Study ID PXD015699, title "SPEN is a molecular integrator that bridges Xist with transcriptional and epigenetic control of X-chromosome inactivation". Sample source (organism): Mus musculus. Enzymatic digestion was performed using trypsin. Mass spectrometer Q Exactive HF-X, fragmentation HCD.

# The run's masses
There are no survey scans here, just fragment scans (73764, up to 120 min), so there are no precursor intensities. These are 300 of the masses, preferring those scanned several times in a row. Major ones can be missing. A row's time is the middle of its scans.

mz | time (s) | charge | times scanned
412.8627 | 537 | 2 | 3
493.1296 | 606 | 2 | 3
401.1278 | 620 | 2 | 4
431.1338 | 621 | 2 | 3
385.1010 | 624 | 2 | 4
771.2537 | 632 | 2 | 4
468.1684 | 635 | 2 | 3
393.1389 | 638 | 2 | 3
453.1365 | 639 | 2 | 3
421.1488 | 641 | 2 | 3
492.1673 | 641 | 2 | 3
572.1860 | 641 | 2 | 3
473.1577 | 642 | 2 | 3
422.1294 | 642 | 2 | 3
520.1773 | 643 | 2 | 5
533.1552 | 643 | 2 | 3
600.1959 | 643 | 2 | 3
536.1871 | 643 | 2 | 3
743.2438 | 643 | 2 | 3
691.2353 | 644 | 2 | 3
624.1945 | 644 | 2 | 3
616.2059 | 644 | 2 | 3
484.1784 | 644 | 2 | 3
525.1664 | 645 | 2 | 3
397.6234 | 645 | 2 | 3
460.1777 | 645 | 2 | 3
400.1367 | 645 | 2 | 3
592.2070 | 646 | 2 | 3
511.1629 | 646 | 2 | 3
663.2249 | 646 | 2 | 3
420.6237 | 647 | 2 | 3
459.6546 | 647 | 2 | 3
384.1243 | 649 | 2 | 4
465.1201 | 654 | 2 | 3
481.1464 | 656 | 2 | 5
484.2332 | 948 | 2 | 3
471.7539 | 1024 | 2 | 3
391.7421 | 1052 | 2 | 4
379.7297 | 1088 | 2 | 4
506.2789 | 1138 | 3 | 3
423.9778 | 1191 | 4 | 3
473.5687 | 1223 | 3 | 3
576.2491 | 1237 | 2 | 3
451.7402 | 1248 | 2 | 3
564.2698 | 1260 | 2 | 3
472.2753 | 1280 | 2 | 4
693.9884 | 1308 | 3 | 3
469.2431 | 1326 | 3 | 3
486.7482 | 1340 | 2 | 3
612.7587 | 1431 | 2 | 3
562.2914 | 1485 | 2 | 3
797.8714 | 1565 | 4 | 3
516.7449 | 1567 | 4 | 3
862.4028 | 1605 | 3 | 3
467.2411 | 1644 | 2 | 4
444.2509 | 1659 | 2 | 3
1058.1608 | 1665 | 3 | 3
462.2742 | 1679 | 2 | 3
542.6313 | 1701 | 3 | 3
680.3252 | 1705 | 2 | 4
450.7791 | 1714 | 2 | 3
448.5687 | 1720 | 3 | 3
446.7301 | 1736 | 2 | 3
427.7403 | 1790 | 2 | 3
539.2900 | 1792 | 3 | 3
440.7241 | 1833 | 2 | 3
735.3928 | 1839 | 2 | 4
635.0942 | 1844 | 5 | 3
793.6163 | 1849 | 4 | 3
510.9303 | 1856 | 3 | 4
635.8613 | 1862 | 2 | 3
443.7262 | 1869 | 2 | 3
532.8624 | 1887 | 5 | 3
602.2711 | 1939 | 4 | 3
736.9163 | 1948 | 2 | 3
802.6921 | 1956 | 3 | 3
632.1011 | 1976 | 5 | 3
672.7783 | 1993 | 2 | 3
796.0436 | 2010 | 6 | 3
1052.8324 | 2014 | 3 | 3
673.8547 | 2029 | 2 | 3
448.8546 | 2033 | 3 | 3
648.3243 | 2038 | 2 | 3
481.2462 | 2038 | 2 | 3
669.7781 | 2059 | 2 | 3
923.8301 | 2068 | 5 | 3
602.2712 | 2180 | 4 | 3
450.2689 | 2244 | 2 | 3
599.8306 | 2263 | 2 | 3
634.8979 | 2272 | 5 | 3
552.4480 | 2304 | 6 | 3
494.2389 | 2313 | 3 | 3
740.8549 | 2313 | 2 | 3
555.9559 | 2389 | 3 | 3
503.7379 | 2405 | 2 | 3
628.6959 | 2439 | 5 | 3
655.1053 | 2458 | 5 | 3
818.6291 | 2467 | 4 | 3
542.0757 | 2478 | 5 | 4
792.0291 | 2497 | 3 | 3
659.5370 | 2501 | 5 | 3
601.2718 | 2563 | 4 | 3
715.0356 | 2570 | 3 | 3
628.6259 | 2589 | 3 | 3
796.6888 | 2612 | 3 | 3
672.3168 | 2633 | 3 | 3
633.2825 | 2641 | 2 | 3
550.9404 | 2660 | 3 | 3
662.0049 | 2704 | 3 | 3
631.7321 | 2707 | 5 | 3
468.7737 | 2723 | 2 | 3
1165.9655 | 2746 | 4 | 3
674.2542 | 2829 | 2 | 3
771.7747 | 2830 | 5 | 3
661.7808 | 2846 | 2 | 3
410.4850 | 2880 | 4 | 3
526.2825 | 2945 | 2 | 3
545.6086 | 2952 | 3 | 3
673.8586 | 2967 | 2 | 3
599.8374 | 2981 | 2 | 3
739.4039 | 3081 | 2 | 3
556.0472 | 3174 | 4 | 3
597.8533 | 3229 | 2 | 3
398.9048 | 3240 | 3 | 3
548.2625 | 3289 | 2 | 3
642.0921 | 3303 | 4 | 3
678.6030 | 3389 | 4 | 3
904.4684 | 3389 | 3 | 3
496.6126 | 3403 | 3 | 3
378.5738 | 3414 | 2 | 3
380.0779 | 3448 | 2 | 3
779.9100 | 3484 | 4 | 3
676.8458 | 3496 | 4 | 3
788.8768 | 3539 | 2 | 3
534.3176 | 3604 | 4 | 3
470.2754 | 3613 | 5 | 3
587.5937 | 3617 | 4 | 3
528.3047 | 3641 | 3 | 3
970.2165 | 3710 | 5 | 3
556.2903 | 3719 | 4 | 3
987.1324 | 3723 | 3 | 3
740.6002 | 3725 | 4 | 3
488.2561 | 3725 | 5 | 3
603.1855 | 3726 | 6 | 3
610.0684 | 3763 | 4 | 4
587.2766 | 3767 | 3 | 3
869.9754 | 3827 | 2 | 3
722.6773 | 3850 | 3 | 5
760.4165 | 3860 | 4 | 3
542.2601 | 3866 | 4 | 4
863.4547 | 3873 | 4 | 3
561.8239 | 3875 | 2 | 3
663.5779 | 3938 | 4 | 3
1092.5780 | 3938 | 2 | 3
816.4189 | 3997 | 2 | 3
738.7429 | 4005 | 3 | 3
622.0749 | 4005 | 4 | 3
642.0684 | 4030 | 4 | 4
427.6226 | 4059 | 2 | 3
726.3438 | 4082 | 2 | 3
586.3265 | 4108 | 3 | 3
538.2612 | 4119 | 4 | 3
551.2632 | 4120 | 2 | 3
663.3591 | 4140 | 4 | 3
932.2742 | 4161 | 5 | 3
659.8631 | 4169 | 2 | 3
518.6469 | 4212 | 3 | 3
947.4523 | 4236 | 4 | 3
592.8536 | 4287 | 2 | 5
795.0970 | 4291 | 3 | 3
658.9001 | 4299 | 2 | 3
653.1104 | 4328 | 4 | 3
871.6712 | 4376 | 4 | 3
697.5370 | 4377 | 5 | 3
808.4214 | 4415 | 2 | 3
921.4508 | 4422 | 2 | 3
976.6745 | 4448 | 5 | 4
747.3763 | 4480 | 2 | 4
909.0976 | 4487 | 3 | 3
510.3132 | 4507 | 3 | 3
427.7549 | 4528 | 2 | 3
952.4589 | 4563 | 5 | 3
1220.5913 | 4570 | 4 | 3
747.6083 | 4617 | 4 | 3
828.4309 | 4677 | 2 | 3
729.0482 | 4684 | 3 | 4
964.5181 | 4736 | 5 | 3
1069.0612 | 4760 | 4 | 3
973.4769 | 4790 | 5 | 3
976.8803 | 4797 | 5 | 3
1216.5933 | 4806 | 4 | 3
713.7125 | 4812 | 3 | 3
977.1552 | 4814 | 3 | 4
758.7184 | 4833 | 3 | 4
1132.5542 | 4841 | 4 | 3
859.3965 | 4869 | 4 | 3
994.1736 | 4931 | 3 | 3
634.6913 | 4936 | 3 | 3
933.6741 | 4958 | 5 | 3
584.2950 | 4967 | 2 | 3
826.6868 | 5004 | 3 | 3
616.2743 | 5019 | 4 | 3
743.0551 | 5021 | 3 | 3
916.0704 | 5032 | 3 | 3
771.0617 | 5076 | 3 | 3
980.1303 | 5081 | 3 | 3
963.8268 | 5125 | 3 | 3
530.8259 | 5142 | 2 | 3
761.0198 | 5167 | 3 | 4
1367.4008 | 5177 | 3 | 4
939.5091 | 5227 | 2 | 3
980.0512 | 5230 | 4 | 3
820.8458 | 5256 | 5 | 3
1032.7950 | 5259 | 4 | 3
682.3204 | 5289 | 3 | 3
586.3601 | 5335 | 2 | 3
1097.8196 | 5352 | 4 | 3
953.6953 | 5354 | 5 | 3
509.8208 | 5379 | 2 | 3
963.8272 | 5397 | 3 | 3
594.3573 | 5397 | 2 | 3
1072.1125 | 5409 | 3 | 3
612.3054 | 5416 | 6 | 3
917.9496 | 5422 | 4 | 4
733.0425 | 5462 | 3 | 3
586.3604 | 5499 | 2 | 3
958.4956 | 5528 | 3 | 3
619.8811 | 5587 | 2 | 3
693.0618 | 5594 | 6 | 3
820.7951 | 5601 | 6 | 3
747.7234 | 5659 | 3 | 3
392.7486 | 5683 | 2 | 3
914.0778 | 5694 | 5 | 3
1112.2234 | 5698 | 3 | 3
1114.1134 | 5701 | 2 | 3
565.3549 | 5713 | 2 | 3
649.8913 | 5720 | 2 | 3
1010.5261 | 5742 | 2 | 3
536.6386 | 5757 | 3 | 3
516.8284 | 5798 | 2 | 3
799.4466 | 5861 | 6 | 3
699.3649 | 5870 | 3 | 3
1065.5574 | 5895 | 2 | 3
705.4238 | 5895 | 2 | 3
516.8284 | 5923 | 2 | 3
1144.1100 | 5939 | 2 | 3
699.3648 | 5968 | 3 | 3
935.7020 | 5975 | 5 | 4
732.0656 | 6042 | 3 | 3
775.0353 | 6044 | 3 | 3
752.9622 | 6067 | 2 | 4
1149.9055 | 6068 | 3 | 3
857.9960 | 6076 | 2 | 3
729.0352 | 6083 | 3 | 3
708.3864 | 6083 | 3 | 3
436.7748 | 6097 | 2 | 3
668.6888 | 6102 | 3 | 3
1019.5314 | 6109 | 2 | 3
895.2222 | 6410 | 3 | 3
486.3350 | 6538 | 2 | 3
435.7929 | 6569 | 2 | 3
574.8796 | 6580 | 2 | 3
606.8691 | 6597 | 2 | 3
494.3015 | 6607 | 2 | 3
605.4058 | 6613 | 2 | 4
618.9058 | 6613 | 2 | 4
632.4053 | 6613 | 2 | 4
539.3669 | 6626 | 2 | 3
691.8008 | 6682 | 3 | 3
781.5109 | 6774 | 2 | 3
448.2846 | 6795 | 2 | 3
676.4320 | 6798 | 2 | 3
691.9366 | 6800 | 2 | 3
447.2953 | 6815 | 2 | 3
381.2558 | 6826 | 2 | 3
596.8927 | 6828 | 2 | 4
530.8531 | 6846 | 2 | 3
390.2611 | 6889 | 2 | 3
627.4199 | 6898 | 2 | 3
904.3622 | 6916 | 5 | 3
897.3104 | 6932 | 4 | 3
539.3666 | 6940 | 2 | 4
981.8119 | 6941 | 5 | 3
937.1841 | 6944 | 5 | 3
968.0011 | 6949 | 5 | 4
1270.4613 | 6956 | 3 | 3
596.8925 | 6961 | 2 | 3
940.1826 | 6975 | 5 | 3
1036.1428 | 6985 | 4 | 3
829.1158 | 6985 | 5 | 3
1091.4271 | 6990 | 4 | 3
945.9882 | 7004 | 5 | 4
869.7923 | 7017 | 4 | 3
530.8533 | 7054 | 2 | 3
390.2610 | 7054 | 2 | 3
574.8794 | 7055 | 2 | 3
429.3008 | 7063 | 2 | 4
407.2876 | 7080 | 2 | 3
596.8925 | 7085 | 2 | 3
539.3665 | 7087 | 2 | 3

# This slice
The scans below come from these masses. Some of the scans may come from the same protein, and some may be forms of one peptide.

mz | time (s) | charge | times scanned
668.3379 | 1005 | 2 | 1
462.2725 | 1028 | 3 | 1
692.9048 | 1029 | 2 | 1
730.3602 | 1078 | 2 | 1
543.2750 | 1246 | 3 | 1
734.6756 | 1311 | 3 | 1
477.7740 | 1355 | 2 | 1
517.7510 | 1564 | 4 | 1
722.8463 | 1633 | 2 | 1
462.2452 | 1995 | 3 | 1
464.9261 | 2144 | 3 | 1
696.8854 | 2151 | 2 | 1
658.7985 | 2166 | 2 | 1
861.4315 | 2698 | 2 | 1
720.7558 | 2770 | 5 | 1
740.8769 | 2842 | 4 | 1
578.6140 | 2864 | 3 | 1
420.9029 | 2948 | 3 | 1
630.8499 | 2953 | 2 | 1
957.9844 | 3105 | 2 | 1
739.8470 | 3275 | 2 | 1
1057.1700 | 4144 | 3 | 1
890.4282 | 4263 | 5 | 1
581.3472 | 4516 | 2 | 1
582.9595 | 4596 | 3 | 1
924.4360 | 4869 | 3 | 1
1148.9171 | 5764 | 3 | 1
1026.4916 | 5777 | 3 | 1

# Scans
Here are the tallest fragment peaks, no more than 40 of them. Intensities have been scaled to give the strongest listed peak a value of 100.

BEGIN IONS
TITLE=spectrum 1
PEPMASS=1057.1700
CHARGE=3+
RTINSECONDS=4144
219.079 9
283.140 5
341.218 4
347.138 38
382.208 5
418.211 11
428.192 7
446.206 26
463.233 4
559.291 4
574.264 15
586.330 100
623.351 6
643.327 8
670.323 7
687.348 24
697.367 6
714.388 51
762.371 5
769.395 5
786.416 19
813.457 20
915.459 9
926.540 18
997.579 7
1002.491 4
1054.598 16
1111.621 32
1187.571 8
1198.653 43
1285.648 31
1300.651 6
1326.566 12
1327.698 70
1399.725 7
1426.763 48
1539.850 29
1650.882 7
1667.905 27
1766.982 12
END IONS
Possible peptides:
* QNREQESGFSYPNFSIPAANGLSSGVGGGGGK (possible, 60%)
From: Nuclear pore complex protein Nup153 (Nup153, E9Q3G8), if the peptide is right
Fragment ions: 559.291 y14++ | 643.327 y16++ | 762.371 y10 | 915.459 y12-NH3 | 1285.648 y16 | 1326.566 b11

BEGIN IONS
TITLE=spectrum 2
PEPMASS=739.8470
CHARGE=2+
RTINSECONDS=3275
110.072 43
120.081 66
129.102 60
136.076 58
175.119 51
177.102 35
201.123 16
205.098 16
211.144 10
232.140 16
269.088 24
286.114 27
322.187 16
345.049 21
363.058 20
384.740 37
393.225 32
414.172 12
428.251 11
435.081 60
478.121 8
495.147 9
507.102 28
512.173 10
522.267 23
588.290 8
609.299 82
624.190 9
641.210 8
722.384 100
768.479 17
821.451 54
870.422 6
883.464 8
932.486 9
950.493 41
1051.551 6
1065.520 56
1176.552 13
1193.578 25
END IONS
Possible peptides:
* NGNQDEVLSEAFR (confident, 99%)
From: Sentrin-specific protease 1 (Senp1, P59110)
Fragment ions: 120.081 imm. F | 175.119 y1 | 201.123 int LS | 269.088 b3-NH3 | 286.114 b3 | 322.187 y2 | 393.225 y3 | 414.172 b4 | 512.173 b5-NH3 | 522.267 y4 | 588.290 y10-H2O++ | 609.299 y5 | 641.210 b6-NH3 | 722.384 y6 | 821.451 y7 | 932.486 y8-H2O | 950.493 y8 | 1065.520 y9 | 1176.552 y10-NH3 | 1193.578 y10

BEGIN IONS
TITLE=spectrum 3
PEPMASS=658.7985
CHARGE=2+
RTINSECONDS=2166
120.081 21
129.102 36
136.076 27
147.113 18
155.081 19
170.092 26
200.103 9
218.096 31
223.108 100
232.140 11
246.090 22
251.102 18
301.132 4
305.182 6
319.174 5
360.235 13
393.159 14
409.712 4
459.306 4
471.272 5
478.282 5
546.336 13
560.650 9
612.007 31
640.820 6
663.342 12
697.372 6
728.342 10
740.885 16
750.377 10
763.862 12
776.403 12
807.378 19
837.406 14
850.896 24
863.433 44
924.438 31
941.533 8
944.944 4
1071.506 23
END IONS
Possible peptides:
* NMFSSSGTSVSGR (confident, 99%)
From: Nuclear pore complex protein Nup153 (Nup153, E9Q3G8)
Fragment ions: 120.081 imm. F | 218.096 a2 | 232.140 y2 | 246.090 b2 | 319.174 y3 | 393.159 b3 | 663.342 y7 | 750.377 y8 | 837.406 y9 | 924.438 y10 | 1071.506 y11

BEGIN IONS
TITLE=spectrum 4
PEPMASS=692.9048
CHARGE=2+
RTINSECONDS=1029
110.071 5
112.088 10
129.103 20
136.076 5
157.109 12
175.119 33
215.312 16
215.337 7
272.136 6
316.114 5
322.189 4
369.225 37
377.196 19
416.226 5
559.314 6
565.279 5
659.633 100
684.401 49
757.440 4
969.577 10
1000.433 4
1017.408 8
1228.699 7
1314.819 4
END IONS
Possible peptides:
* RLTKENVKPSGR (probable, 90%)
From: THO complex subunit 2 (Thoc2, B1AZI6)
Fragment ions: 112.088 imm. R-NH3 | 157.109 y1-H2O | 175.119 y1 | 416.226 y4 | 684.401 precursor-NH3++ | 757.440 y7 | 969.577 b8 | 1228.699 y11

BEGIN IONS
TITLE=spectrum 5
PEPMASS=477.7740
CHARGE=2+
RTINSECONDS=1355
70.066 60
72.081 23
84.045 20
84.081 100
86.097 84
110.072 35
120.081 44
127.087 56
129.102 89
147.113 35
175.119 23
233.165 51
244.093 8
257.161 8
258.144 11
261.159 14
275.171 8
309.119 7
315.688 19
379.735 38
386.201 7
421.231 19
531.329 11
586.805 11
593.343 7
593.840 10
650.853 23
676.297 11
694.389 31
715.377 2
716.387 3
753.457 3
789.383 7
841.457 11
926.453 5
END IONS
Possible peptides:
* LFYKQQK (confident, 99%)
From: THO complex subunit 2 (Thoc2, B1AZI6)
Fragment ions: 84.045 imm. Q-NH3 | 84.081 imm. K-NH3 | 86.097 imm. L/I | 120.081 imm. F | 129.102 y1-H2O | 147.113 y1 | 233.165 a2 | 257.161 y2-H2O | 258.144 y2-NH3 | 261.159 b2 | 275.171 y2 | 386.201 y3-NH3 | 421.231 y6++ | 531.329 y4 | 694.389 y5 | 841.457 y6

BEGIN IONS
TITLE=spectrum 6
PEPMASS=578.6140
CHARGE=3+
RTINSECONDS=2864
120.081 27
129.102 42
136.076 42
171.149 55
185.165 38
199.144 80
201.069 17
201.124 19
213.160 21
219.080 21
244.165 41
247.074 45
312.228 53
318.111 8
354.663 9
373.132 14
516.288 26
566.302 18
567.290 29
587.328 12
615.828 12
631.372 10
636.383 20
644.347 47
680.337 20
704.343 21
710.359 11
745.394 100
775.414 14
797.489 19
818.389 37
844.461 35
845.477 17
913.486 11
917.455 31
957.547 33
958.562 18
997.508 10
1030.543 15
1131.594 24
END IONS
Possible peptides:
* MDAGEVTLVNHGSTFR (confident, 99%)
From: Sentrin-specific protease 1 (Senp1, P59110)
Fragment ions: 120.081 imm. F | 219.080 a2 | 247.074 b2 | 318.111 b3 | 373.132 int DAGE | 566.302 y10++ | 567.290 y5 | 615.828 y11++ | 704.343 y6 | 818.389 y7 | 917.455 y8 | 1030.543 y9 | 1131.594 y10
Likely co-fragmented peptide: VVLVTGAGGGLGR/2 at m/z 578.35, with 199.144 b2 | 312.228 b3 | 516.288 y6 | 587.328 y7 | 644.347 y8 | 745.394 y9 | 844.461 y10 | 957.547 y11

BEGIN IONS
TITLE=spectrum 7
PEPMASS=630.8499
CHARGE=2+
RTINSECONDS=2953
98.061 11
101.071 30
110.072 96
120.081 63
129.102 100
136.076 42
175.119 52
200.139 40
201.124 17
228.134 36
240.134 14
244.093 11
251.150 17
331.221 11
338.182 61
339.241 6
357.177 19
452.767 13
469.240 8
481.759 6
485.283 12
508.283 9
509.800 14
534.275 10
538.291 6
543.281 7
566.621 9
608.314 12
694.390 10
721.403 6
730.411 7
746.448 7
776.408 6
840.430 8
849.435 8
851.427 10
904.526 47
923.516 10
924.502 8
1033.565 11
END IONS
Possible peptides:
* NLEPLKLDYR (confident, 99%)
From: Protein scribble homolog (Scrib, Q80U72)
Fragment ions: 136.076 imm. Y | 175.119 y1 | 200.139 a2 | 228.134 b2 | 338.182 y2 | 339.241 int PLK | 357.177 b3 | 452.767 y7++ | 508.283 y8-H2O++ | 694.390 y5 | 730.411 int PLKLDY | 904.526 y7 | 923.516 b8 | 1033.565 y8

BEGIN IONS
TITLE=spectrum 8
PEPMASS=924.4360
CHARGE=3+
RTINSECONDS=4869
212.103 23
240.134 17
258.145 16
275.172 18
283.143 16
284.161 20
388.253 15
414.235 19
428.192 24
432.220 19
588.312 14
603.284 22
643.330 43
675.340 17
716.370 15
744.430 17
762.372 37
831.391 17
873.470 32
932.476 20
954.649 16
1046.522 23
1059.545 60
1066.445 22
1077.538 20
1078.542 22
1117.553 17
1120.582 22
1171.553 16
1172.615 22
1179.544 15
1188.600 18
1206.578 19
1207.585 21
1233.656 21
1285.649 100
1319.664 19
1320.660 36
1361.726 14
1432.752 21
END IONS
Possible peptides:
* EQESGFSYPNFSIPAANGLSSGVGGGGGK (probable, 90%)
From: Nuclear pore complex protein Nup153 (Nup153, E9Q3G8)
Fragment ions: 240.134 int PAA | 258.145 int GLS | 432.220 y6 | 588.312 y8 | 643.330 y16++ | 675.340 y9 | 762.372 y10 | 932.476 y12 | 1046.522 y13 | 1117.553 y14 | 1171.553 y15-NH3 | 1188.600 y15 | 1285.649 y16

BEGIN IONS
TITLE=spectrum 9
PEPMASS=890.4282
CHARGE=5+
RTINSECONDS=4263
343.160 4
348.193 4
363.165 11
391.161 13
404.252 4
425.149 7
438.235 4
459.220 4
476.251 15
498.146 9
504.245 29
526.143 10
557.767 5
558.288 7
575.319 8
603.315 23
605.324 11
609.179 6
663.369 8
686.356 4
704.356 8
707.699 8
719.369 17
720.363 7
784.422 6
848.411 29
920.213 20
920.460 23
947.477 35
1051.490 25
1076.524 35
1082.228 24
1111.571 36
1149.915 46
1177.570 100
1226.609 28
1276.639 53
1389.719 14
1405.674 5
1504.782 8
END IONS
Possible peptides: no confident match
Part of the spectrum fits: GADFLVTEVENGGSLGSK/2 at m/z 890.44, with 391.161 b4 | 404.252 y4 | 504.245 b5 | 603.315 b6 | 605.324 y7 | 704.356 b7 | 719.369 y8 | 848.411 y9 | 947.477 y10 | 1076.524 y11 | 1177.570 y12 | 1276.639 y13 | 1389.719 y14

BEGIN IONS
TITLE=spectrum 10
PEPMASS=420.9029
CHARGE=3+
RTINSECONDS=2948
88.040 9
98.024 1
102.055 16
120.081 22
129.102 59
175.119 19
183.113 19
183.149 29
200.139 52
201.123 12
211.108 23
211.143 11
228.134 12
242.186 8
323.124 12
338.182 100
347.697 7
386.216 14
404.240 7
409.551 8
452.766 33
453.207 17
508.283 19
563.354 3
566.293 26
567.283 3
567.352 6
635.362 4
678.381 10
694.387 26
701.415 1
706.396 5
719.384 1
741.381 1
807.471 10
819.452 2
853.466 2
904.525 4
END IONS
The same neutral mass as scan 7, at another charge and at about the same time. Shared peaks include scan 7's b2, y1, y2, y5, y7 and y7++.
Possible peptides:
* NLEPLKLDYR (confident, 99%)
From: Protein scribble homolog (Scrib, Q80U72)
Fragment ions: 88.040 imm. D | 102.055 imm. E | 175.119 y1 | 183.149 int PL-CO | 200.139 a2 | 211.108 b2-NH3 | 211.143 int PL | 228.134 b2 | 242.186 int LK | 338.182 y2 | 347.697 y5++ | 404.240 y6++ | 452.766 y7++ | 453.207 y3 | 508.283 y8-H2O++ | 566.293 y4 | 567.352 int PLKLD | 678.381 b6-NH3 | 694.387 y5 | 807.471 y6 | 904.525 y7

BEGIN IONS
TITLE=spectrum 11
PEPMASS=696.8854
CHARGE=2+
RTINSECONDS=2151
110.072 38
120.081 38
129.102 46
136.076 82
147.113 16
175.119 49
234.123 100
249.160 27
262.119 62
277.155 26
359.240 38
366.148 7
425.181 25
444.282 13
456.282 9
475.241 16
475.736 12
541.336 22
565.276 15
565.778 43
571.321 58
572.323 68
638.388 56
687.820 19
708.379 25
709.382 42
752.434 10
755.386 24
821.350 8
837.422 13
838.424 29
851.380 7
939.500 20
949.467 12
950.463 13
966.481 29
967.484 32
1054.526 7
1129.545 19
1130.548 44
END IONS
Possible peptides:
* LYINHNPPPLSK (confident, 99%)
From: THO complex subunit 2 (Thoc2, B1AZI6)
Fragment ions: 110.072 imm. H | 129.102 y1-H2O | 136.076 imm. Y | 147.113 y1 | 249.160 a2 | 277.155 b2 | 444.282 y4 | 541.336 y5 | 638.388 y6 | 752.434 y7 | 755.386 b6
Likely co-fragmented peptide: NFYQEHPDLAR/2 at m/z 695.33, with 175.119 y1 | 262.119 b2 | 359.240 y3 | 425.181 b3 | 571.321 y5 | 708.379 y6 | 837.422 y7

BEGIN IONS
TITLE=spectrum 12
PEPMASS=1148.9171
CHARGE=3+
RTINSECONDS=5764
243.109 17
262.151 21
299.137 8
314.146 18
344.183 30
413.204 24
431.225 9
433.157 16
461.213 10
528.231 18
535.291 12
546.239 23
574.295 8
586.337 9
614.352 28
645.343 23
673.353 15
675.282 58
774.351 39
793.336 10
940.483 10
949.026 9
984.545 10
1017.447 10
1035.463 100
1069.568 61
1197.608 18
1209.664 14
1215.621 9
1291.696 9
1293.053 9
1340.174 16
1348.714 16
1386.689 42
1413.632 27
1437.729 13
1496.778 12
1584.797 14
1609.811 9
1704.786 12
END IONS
Possible peptides:
* VKESQTPASSPTFFQAELWIKELTSVYDSR (possible, 60%)
From: Sentrin-specific protease 1 (Senp1, P59110), if the peptide is right
Fragment ions: 262.151 y2 | 673.353 b6 | 940.483 y8 | 1197.608 y10 | 1215.621 y20++ | 1386.689 y24++ | 1496.778 y12

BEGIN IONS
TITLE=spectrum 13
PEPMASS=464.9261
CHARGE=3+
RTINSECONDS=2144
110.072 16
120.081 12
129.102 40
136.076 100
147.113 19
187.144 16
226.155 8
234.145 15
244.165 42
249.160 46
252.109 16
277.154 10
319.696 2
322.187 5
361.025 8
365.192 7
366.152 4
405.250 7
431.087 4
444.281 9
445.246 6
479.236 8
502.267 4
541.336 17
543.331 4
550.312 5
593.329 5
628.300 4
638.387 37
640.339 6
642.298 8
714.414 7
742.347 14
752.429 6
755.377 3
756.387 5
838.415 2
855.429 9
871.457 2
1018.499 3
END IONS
Same neutral mass as scan 11, in a different charge state and at about the same time. The peaks in common include that scan's b2, b6, y1, y4, y5, y6 and y7.
Possible peptides:
* LYINHNPPPLSK (confident, 99%)
From: THO complex subunit 2 (Thoc2, B1AZI6)
Fragment ions: 110.072 imm. H | 129.102 y1-H2O | 136.076 imm. Y | 147.113 y1 | 234.145 y2 | 249.160 a2 | 252.109 int NH | 277.154 b2 | 319.696 y6++ | 365.192 int INH | 366.152 int NHN | 405.250 int PPPL | 444.281 y4 | 445.246 y8++ | 479.236 int INHN | 502.267 y9++ | 541.336 y5 | 638.387 y6 | 640.339 y11++ | 752.429 y7 | 755.377 b6

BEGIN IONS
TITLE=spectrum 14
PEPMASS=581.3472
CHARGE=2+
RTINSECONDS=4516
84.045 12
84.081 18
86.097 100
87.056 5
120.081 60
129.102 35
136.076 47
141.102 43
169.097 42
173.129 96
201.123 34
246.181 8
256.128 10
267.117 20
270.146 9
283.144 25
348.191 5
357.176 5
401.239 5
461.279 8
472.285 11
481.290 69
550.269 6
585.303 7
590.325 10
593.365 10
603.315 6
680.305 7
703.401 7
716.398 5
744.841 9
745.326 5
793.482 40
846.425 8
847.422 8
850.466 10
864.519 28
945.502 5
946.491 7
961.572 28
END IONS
Possible peptides:
* SLPASLSFLVK (confident, 99%)
From: Protein scribble homolog (Scrib, Q80U72)
Fragment ions: 84.081 imm. K-NH3 | 86.097 imm. L/I | 120.081 imm. F | 129.102 y1-H2O | 141.102 int PA-CO | 169.097 int PA | 173.129 a2 | 201.123 b2 | 246.181 y2 | 256.128 int PAS | 348.191 int LSF | 461.279 int LSFL | 472.285 y9-H2O++ | 481.290 y9++ | 593.365 y5 | 603.315 int PASLSF | 793.482 y7 | 864.519 y8 | 961.572 y9

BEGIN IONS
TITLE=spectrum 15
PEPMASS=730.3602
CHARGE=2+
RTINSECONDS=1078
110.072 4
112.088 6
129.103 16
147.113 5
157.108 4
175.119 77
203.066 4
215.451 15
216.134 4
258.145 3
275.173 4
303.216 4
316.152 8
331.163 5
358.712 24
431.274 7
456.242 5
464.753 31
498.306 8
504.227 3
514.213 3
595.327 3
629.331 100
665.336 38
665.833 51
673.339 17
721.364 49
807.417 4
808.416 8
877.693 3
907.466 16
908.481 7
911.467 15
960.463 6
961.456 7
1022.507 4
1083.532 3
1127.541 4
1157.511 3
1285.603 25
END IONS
Possible peptides:
* SDISEPDREQKR (confident, 99%)
From: THO complex subunit 2 (Thoc2, B1AZI6)
Fragment ions: 112.088 imm. R-NH3 | 157.108 y1-H2O | 175.119 y1 | 203.066 b2 | 303.216 y2 | 316.152 b3 | 431.274 y3 | 456.242 y7-NH3++ | 464.753 y7++ | 514.213 b5-H2O | 629.331 y10++ | 721.364 precursor-H2O++ | 911.467 y7-NH3 | 1127.541 y9-NH3 | 1157.511 b10 | 1285.603 b11

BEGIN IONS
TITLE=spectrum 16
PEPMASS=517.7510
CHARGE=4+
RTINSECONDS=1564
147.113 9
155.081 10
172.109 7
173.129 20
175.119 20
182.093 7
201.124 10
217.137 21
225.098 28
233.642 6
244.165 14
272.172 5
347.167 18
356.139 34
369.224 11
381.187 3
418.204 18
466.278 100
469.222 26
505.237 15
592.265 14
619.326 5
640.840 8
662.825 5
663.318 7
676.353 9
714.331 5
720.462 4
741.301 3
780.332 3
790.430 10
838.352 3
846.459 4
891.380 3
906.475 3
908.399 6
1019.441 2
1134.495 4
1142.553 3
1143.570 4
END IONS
Possible peptides:
* SHMIPENEFHHKDPPPR (confident, 99%)
From: THO complex subunit 2 (Thoc2, B1AZI6)
Fragment ions: 175.119 y1 | 225.098 b2 | 233.642 y4++ | 272.172 y2 | 356.139 b3 | 369.224 y3 | 381.187 int HKD | 466.278 y4 | 469.222 b4 | 846.459 y7

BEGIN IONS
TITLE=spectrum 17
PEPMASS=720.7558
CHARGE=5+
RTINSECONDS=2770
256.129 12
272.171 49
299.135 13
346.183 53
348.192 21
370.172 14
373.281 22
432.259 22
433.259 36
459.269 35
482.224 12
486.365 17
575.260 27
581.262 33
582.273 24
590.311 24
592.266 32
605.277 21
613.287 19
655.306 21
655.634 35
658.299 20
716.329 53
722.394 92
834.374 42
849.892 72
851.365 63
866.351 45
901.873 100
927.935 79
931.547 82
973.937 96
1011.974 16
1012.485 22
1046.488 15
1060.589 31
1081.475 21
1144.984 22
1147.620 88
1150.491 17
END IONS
Possible peptides:
* DSDPHHHLAAPHQPNSLPASNTQSEGSDSVILLK (probable, 90%)
From: Sentrin-specific protease 1 (Senp1, P59110)
Fragment ions: 256.129 int PAS | 299.135 int PNS | 370.172 int PASN | 373.281 y3 | 486.365 y4 | 581.262 b16+++ | 658.299 b12++ | 927.935 b17++ | 931.547 y9 | 1011.974 b19++ | 1012.485 b19++ iso1 | 1046.488 b20-H2O++ | 1060.589 y10 | 1081.475 b10 | 1147.620 y11
Likely co-fragmented peptide: LTDTSKDDENHEESEALQEDMLGNR/4 at m/z 719.82, with 346.183 y3 | 459.269 y4 | 590.311 y5 | 834.374 y7

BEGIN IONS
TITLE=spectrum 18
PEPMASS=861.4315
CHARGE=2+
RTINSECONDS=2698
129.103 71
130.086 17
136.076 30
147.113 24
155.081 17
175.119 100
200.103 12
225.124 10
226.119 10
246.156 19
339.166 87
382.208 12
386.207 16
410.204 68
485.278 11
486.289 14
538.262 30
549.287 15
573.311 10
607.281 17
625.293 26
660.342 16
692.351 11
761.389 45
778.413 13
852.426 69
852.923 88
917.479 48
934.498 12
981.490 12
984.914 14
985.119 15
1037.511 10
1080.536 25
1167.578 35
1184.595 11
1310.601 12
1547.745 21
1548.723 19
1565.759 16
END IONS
Possible peptides:
* [Gln->pyro-Glu]-QLNAQSYGVTSSTARR (confident, 99%)
From: Nuclear pore complex protein Nup153 (Nup153, E9Q3G8)
Fragment ions: 136.076 imm. Y | 175.119 y1 | 200.103 int AQ | 225.124 b2 | 339.166 b3 | 382.208 a4 | 410.204 b4 | 538.262 b5 | 549.287 y10++ | 573.311 y5-NH3 | 607.281 b6-H2O | 625.293 b6 | 660.342 y6-NH3 | 692.351 y13++ | 761.389 y7-NH3 | 778.413 y7 | 852.426 precursor-H2O++ | 852.923 precursor-NH3++ | 917.479 y9-NH3 | 934.498 y9 | 1080.536 y10-NH3 | 1167.578 y11-NH3 | 1184.595 y11 | 1547.745 b15

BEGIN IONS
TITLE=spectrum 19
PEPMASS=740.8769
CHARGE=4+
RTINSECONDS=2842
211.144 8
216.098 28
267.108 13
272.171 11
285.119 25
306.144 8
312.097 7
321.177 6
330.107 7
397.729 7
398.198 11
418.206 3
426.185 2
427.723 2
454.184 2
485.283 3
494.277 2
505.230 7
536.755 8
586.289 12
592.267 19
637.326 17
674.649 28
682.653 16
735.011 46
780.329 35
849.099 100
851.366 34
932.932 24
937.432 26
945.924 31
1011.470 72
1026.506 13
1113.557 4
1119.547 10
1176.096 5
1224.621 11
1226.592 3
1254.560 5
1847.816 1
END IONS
Possible peptides:
* NTSLPPLWSPEAERSHSLSQHTAISSK (probable, 90%)
From: Nuclear pore complex protein Nup153 (Nup153, E9Q3G8)
Fragment ions: 216.098 b2 | 285.119 b3-H2O | 321.177 y3 | 398.198 b4-H2O | 427.723 y8-NH3++ | 494.277 int PPLW | 849.099 y23+++ | 1026.506 y19++ | 1119.547 y20++ | 1176.096 y21++ | 1224.621 y22++

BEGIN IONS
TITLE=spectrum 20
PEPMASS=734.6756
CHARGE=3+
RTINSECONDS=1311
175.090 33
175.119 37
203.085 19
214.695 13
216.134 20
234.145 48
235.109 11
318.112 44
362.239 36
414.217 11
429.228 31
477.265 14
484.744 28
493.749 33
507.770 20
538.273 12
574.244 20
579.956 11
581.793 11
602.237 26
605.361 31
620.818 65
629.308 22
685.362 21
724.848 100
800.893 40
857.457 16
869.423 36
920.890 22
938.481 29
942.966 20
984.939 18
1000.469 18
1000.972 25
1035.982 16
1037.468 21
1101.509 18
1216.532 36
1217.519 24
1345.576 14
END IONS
Possible peptides: none found

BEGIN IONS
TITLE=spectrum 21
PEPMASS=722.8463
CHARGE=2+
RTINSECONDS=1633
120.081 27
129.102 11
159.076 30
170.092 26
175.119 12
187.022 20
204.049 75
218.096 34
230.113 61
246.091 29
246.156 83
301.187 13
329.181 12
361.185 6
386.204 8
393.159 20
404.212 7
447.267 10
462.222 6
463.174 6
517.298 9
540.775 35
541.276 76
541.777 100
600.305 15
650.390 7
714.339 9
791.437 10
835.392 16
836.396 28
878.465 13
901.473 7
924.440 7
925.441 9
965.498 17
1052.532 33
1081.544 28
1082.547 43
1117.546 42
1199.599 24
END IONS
Compared with scan 3, the neutral mass is about 128.10 Da heavier. The peaks in common include scan 3's b2 and b3. Moved by the same mass: that scan's y3 to 447.267 (y4 here), y7 to 791.437 (y8 here), y8 to 878.465 (y9 here), y9 to 965.498 (y10 here), y10 to 1052.532 (y11 here).
Possible peptides:
* NMFSSSGTSVSGRK (probable, 90%)
From: Nuclear pore complex protein Nup153 (Nup153, E9Q3G8)
Fragment ions: 120.081 imm. F | 129.102 y1-H2O | 218.096 a2 | 246.091 b2 | 393.159 b3 | 447.267 y4 | 600.305 y12++ | 714.339 precursor-NH3++ | 791.437 y8 | 878.465 y9 | 965.498 y10 | 1052.532 y11 | 1199.599 y12

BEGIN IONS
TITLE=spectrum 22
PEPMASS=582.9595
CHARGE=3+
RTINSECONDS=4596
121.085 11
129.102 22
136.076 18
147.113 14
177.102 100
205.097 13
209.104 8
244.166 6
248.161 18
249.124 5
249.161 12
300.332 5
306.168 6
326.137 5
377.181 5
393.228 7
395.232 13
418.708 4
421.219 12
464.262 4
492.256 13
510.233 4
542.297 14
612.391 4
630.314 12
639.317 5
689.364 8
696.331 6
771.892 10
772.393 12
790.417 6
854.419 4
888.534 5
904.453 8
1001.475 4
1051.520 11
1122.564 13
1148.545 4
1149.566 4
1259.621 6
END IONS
Possible peptides:
* GFPSVHAFNTFFFTK (confident, 99%)
From: Sentrin-specific protease 1 (Senp1, P59110)
Fragment ions: 129.102 y1-H2O | 147.113 y1 | 177.102 a2 | 205.097 b2 | 209.104 int HA | 248.161 y2 | 249.124 int TF | 395.232 y3 | 421.219 int PSVH | 492.256 int PSVHA | 510.233 int FNTF | 542.297 y4 | 630.314 y10++ | 689.364 y5 | 771.892 y13++ | 772.393 y13++ iso1 | 790.417 y6 | 904.453 y7 | 1051.520 y8 | 1122.564 y9 | 1259.621 y10

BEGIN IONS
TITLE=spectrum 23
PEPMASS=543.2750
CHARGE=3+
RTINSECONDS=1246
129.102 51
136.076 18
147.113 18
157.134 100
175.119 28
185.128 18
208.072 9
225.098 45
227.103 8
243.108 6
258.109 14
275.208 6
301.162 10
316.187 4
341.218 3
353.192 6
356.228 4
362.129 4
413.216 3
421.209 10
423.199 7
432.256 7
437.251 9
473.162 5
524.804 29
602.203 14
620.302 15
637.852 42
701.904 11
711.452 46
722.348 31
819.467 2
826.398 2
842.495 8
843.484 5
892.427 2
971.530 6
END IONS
Possible peptides:
* AIDDNQEMPPNKKK (probable, 90%)
From: THO complex subunit 2 (Thoc2, B1AZI6)
Fragment ions: 129.102 y1-H2O | 147.113 y1 | 157.134 a2 | 185.128 b2 | 275.208 y2 | 356.228 y6++ | 437.251 int PPNK | 473.162 int DDNQ | 711.452 y6 | 722.348 y12++ | 842.495 y7 | 971.530 y8

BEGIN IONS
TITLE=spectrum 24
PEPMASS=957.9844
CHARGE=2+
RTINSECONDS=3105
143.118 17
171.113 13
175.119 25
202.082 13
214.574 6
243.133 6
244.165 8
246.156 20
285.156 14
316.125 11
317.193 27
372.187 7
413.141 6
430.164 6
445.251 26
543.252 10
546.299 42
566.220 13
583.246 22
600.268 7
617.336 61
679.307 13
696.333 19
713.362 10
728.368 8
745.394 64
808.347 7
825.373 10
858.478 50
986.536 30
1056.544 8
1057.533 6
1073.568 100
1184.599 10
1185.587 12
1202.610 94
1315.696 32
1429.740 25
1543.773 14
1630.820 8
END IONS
Possible peptides:
* GINSNNLESQLQATQAAR (confident, 99%)
From: Importin subunit alpha-1 (Kpna2, P52293)
Fragment ions: 143.118 a2 | 171.113 b2 | 175.119 y1 | 202.082 int NS | 243.133 int LE | 246.156 y2 | 285.156 b3 | 316.125 int NSN | 317.193 y3 | 372.187 b4 | 430.164 int NSNN | 445.251 y4 | 546.299 y5 | 583.246 b6-NH3 | 600.268 b6 | 617.336 y6 | 696.333 b7-NH3 | 713.362 b7 | 728.368 y7-NH3 | 745.394 y7 | 825.373 b8-NH3 | 858.478 y8 | 986.536 y9 | 1056.544 y10-NH3 | 1073.568 y10 | 1184.599 y11-H2O | 1185.587 y11-NH3 | 1202.610 y11 | 1315.696 y12 | 1429.740 y13 | 1543.773 y14 | 1630.820 y15

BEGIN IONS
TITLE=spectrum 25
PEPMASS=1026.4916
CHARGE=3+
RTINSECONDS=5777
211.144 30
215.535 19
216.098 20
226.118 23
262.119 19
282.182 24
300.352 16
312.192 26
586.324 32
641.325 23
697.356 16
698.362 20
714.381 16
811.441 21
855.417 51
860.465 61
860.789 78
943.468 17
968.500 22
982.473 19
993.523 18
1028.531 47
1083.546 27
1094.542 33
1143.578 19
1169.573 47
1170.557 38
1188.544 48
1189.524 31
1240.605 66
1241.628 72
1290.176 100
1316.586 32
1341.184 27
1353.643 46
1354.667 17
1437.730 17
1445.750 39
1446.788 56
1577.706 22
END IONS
Possible peptides:
* LYDQCHDTLVQFGGFLASNLSTEDYIK (probable, 90%)
From: THO complex subunit 2 (Thoc2, B1AZI6)
Fragment ions: 262.119 int FGG | 855.417 y7 | 968.500 y8 | 1169.573 y10 | 1188.544 b10 | 1240.605 y11 | 1316.586 b11 | 1577.706 b14

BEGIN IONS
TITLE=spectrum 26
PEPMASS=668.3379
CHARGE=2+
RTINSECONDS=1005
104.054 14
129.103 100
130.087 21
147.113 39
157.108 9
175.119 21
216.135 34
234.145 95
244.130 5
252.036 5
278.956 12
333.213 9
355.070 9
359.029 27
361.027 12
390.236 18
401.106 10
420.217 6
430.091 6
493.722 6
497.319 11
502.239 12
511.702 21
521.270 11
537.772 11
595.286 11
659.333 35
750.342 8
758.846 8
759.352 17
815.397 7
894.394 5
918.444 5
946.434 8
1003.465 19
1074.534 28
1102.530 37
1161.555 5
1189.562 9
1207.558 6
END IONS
Possible peptides:
* RKEENGTMGVSK (probable, 90%)
From: THO complex subunit 2 (Thoc2, B1AZI6)
Fragment ions: 104.054 imm. M | 129.103 y1-H2O | 130.087 y1-NH3 | 147.113 y1 | 216.135 y2-H2O | 234.145 y2 | 244.130 int GVS | 333.213 y3 | 390.236 y4 | 493.722 b9-NH3++ | 502.239 b9++ | 521.270 y5 | 595.286 b11++ | 659.333 precursor-H2O++ | 815.397 b7 | 918.444 a8 | 946.434 b8 | 1003.465 b9 | 1074.534 a10 | 1102.530 b10 | 1161.555 y11-H2O | 1189.562 b11

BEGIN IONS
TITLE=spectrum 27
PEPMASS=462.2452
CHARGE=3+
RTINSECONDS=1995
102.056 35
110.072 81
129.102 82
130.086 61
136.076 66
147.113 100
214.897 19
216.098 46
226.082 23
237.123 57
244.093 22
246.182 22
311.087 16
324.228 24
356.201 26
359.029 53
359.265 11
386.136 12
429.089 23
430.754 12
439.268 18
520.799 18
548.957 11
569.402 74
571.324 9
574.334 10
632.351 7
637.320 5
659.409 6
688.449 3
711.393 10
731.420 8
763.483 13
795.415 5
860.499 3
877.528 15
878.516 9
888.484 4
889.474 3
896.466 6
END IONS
Possible peptides:
* NETYNGHPLLVK (confident, 99%)
From: THO complex subunit 2 (Thoc2, B1AZI6)
Fragment ions: 102.056 imm. E | 110.072 imm. H | 129.102 y1-H2O | 130.086 y1-NH3 | 136.076 imm. Y | 147.113 y1 | 216.098 a2 | 226.082 b2-H2O | 244.093 b2 | 246.182 y2 | 324.228 int PLL | 359.265 y3 | 430.754 y8-NH3++ | 439.268 y8++ | 520.799 y9++ | 569.402 y5 | 571.324 y10++ | 763.483 y7 | 860.499 y8-NH3 | 877.528 y8

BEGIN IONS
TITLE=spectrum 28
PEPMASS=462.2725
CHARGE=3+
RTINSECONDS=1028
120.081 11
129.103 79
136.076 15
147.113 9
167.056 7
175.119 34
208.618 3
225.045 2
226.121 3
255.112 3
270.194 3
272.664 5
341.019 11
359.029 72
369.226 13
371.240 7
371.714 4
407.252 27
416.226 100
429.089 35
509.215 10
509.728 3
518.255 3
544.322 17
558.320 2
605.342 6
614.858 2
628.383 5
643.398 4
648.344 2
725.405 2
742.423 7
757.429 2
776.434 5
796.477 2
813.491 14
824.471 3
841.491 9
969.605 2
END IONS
The same neutral mass as scan 4, at another charge and at about the same time. Recurring here: that scan's y1, y4 and y7.
Possible peptides:
* RLTKENVKPSGR (confident, 99%)
From: THO complex subunit 2 (Thoc2, B1AZI6)
Fragment ions: 175.119 y1 | 208.618 y4++ | 270.194 b2 | 272.664 y5++ | 371.240 b3 | 371.714 b6++ | 416.226 y4 | 544.322 y5 | 558.320 y10++ | 614.858 y11++ | 628.383 b5 | 643.398 y6 | 725.405 b6-NH3 | 742.423 b6 | 757.429 y7 | 813.491 a7 | 824.471 b7-NH3 | 841.491 b7

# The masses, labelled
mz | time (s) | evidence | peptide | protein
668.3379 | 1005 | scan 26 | RKEENGTMGVSK | Thoc2
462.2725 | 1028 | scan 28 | RLTKENVKPSGR | Thoc2
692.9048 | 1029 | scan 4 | RLTKENVKPSGR | Thoc2
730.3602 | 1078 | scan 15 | SDISEPDREQKR | Thoc2
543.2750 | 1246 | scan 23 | AIDDNQEMPPNKKK | Thoc2
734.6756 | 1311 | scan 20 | not assigned | -
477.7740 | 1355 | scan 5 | LFYKQQK | Thoc2
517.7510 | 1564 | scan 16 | SHMIPENEFHHKDPPPR | Thoc2
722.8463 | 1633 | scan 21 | NMFSSSGTSVSGRK | Nup153
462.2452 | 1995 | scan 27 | NETYNGHPLLVK | Thoc2
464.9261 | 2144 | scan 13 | LYINHNPPPLSK | Thoc2
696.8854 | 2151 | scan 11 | LYINHNPPPLSK | Thoc2
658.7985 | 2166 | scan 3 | NMFSSSGTSVSGR | Nup153
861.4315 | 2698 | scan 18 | [Gln->pyro-Glu]-QLNAQSYGVTSSTARR | Nup153
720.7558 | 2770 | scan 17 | DSDPHHHLAAPHQPNSLPASNTQSEGSDSVILLK | Senp1
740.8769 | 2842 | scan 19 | NTSLPPLWSPEAERSHSLSQHTAISSK | Nup153
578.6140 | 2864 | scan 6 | MDAGEVTLVNHGSTFR | Senp1
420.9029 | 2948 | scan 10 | NLEPLKLDYR | Scrib
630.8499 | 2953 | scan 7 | NLEPLKLDYR | Scrib
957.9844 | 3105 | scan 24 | GINSNNLESQLQATQAAR | Kpna2
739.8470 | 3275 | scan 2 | NGNQDEVLSEAFR | Senp1
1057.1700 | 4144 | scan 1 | QNREQESGFSYPNFSIPAANGLSSGVGGGGGK (uncertain) | Nup153, if the peptide is right
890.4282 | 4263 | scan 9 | not assigned | -
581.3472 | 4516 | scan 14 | SLPASLSFLVK | Scrib
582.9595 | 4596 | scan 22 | GFPSVHAFNTFFFTK | Senp1
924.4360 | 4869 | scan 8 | EQESGFSYPNFSIPAANGLSSGVGGGGGK | Nup153
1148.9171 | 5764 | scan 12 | VKESQTPASSPTFFQAELWIKELTSVYDSR (uncertain) | Senp1, if the peptide is right
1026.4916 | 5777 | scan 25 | LYDQCHDTLVQFGGFLASNLSTEDYIK | Thoc2

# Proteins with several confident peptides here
- Scans 2, 6, 17 and 22: 4 peptides of Sentrin-specific protease 1 (Senp1, P59110). These scans cover residues 10-25, 285-318, 433-445 and 482-496 of its 640 residues. Scan 12 may belong here too.
- Scans 3, 8, 18, 19 and 21: 5 peptides of Nuclear pore complex protein Nup153 (Nup153, E9Q3G8). These scans cover residues 202-228, 296-311, 419-447 and 1440-1453 of its 1462 residues. Scan 1 may belong here too.
- Scans 4, 5, 11, 13, 15, 16, 23, 25, 26, 27 and 28: 9 peptides of THO complex subunit 2 (Thoc2, B1AZI6). These scans cover residues 155-161, 529-540, 555-566, 769-795, 912-925, 1178-1194, 1398-1409, 1438-1449 and 1500-1511 of its 1594 residues.
- Scans 7, 10 and 14: 2 peptides of Protein scribble homolog (Scrib, Q80U72). These scans cover residues 165-175 and 1246-1255 of its 1665 residues.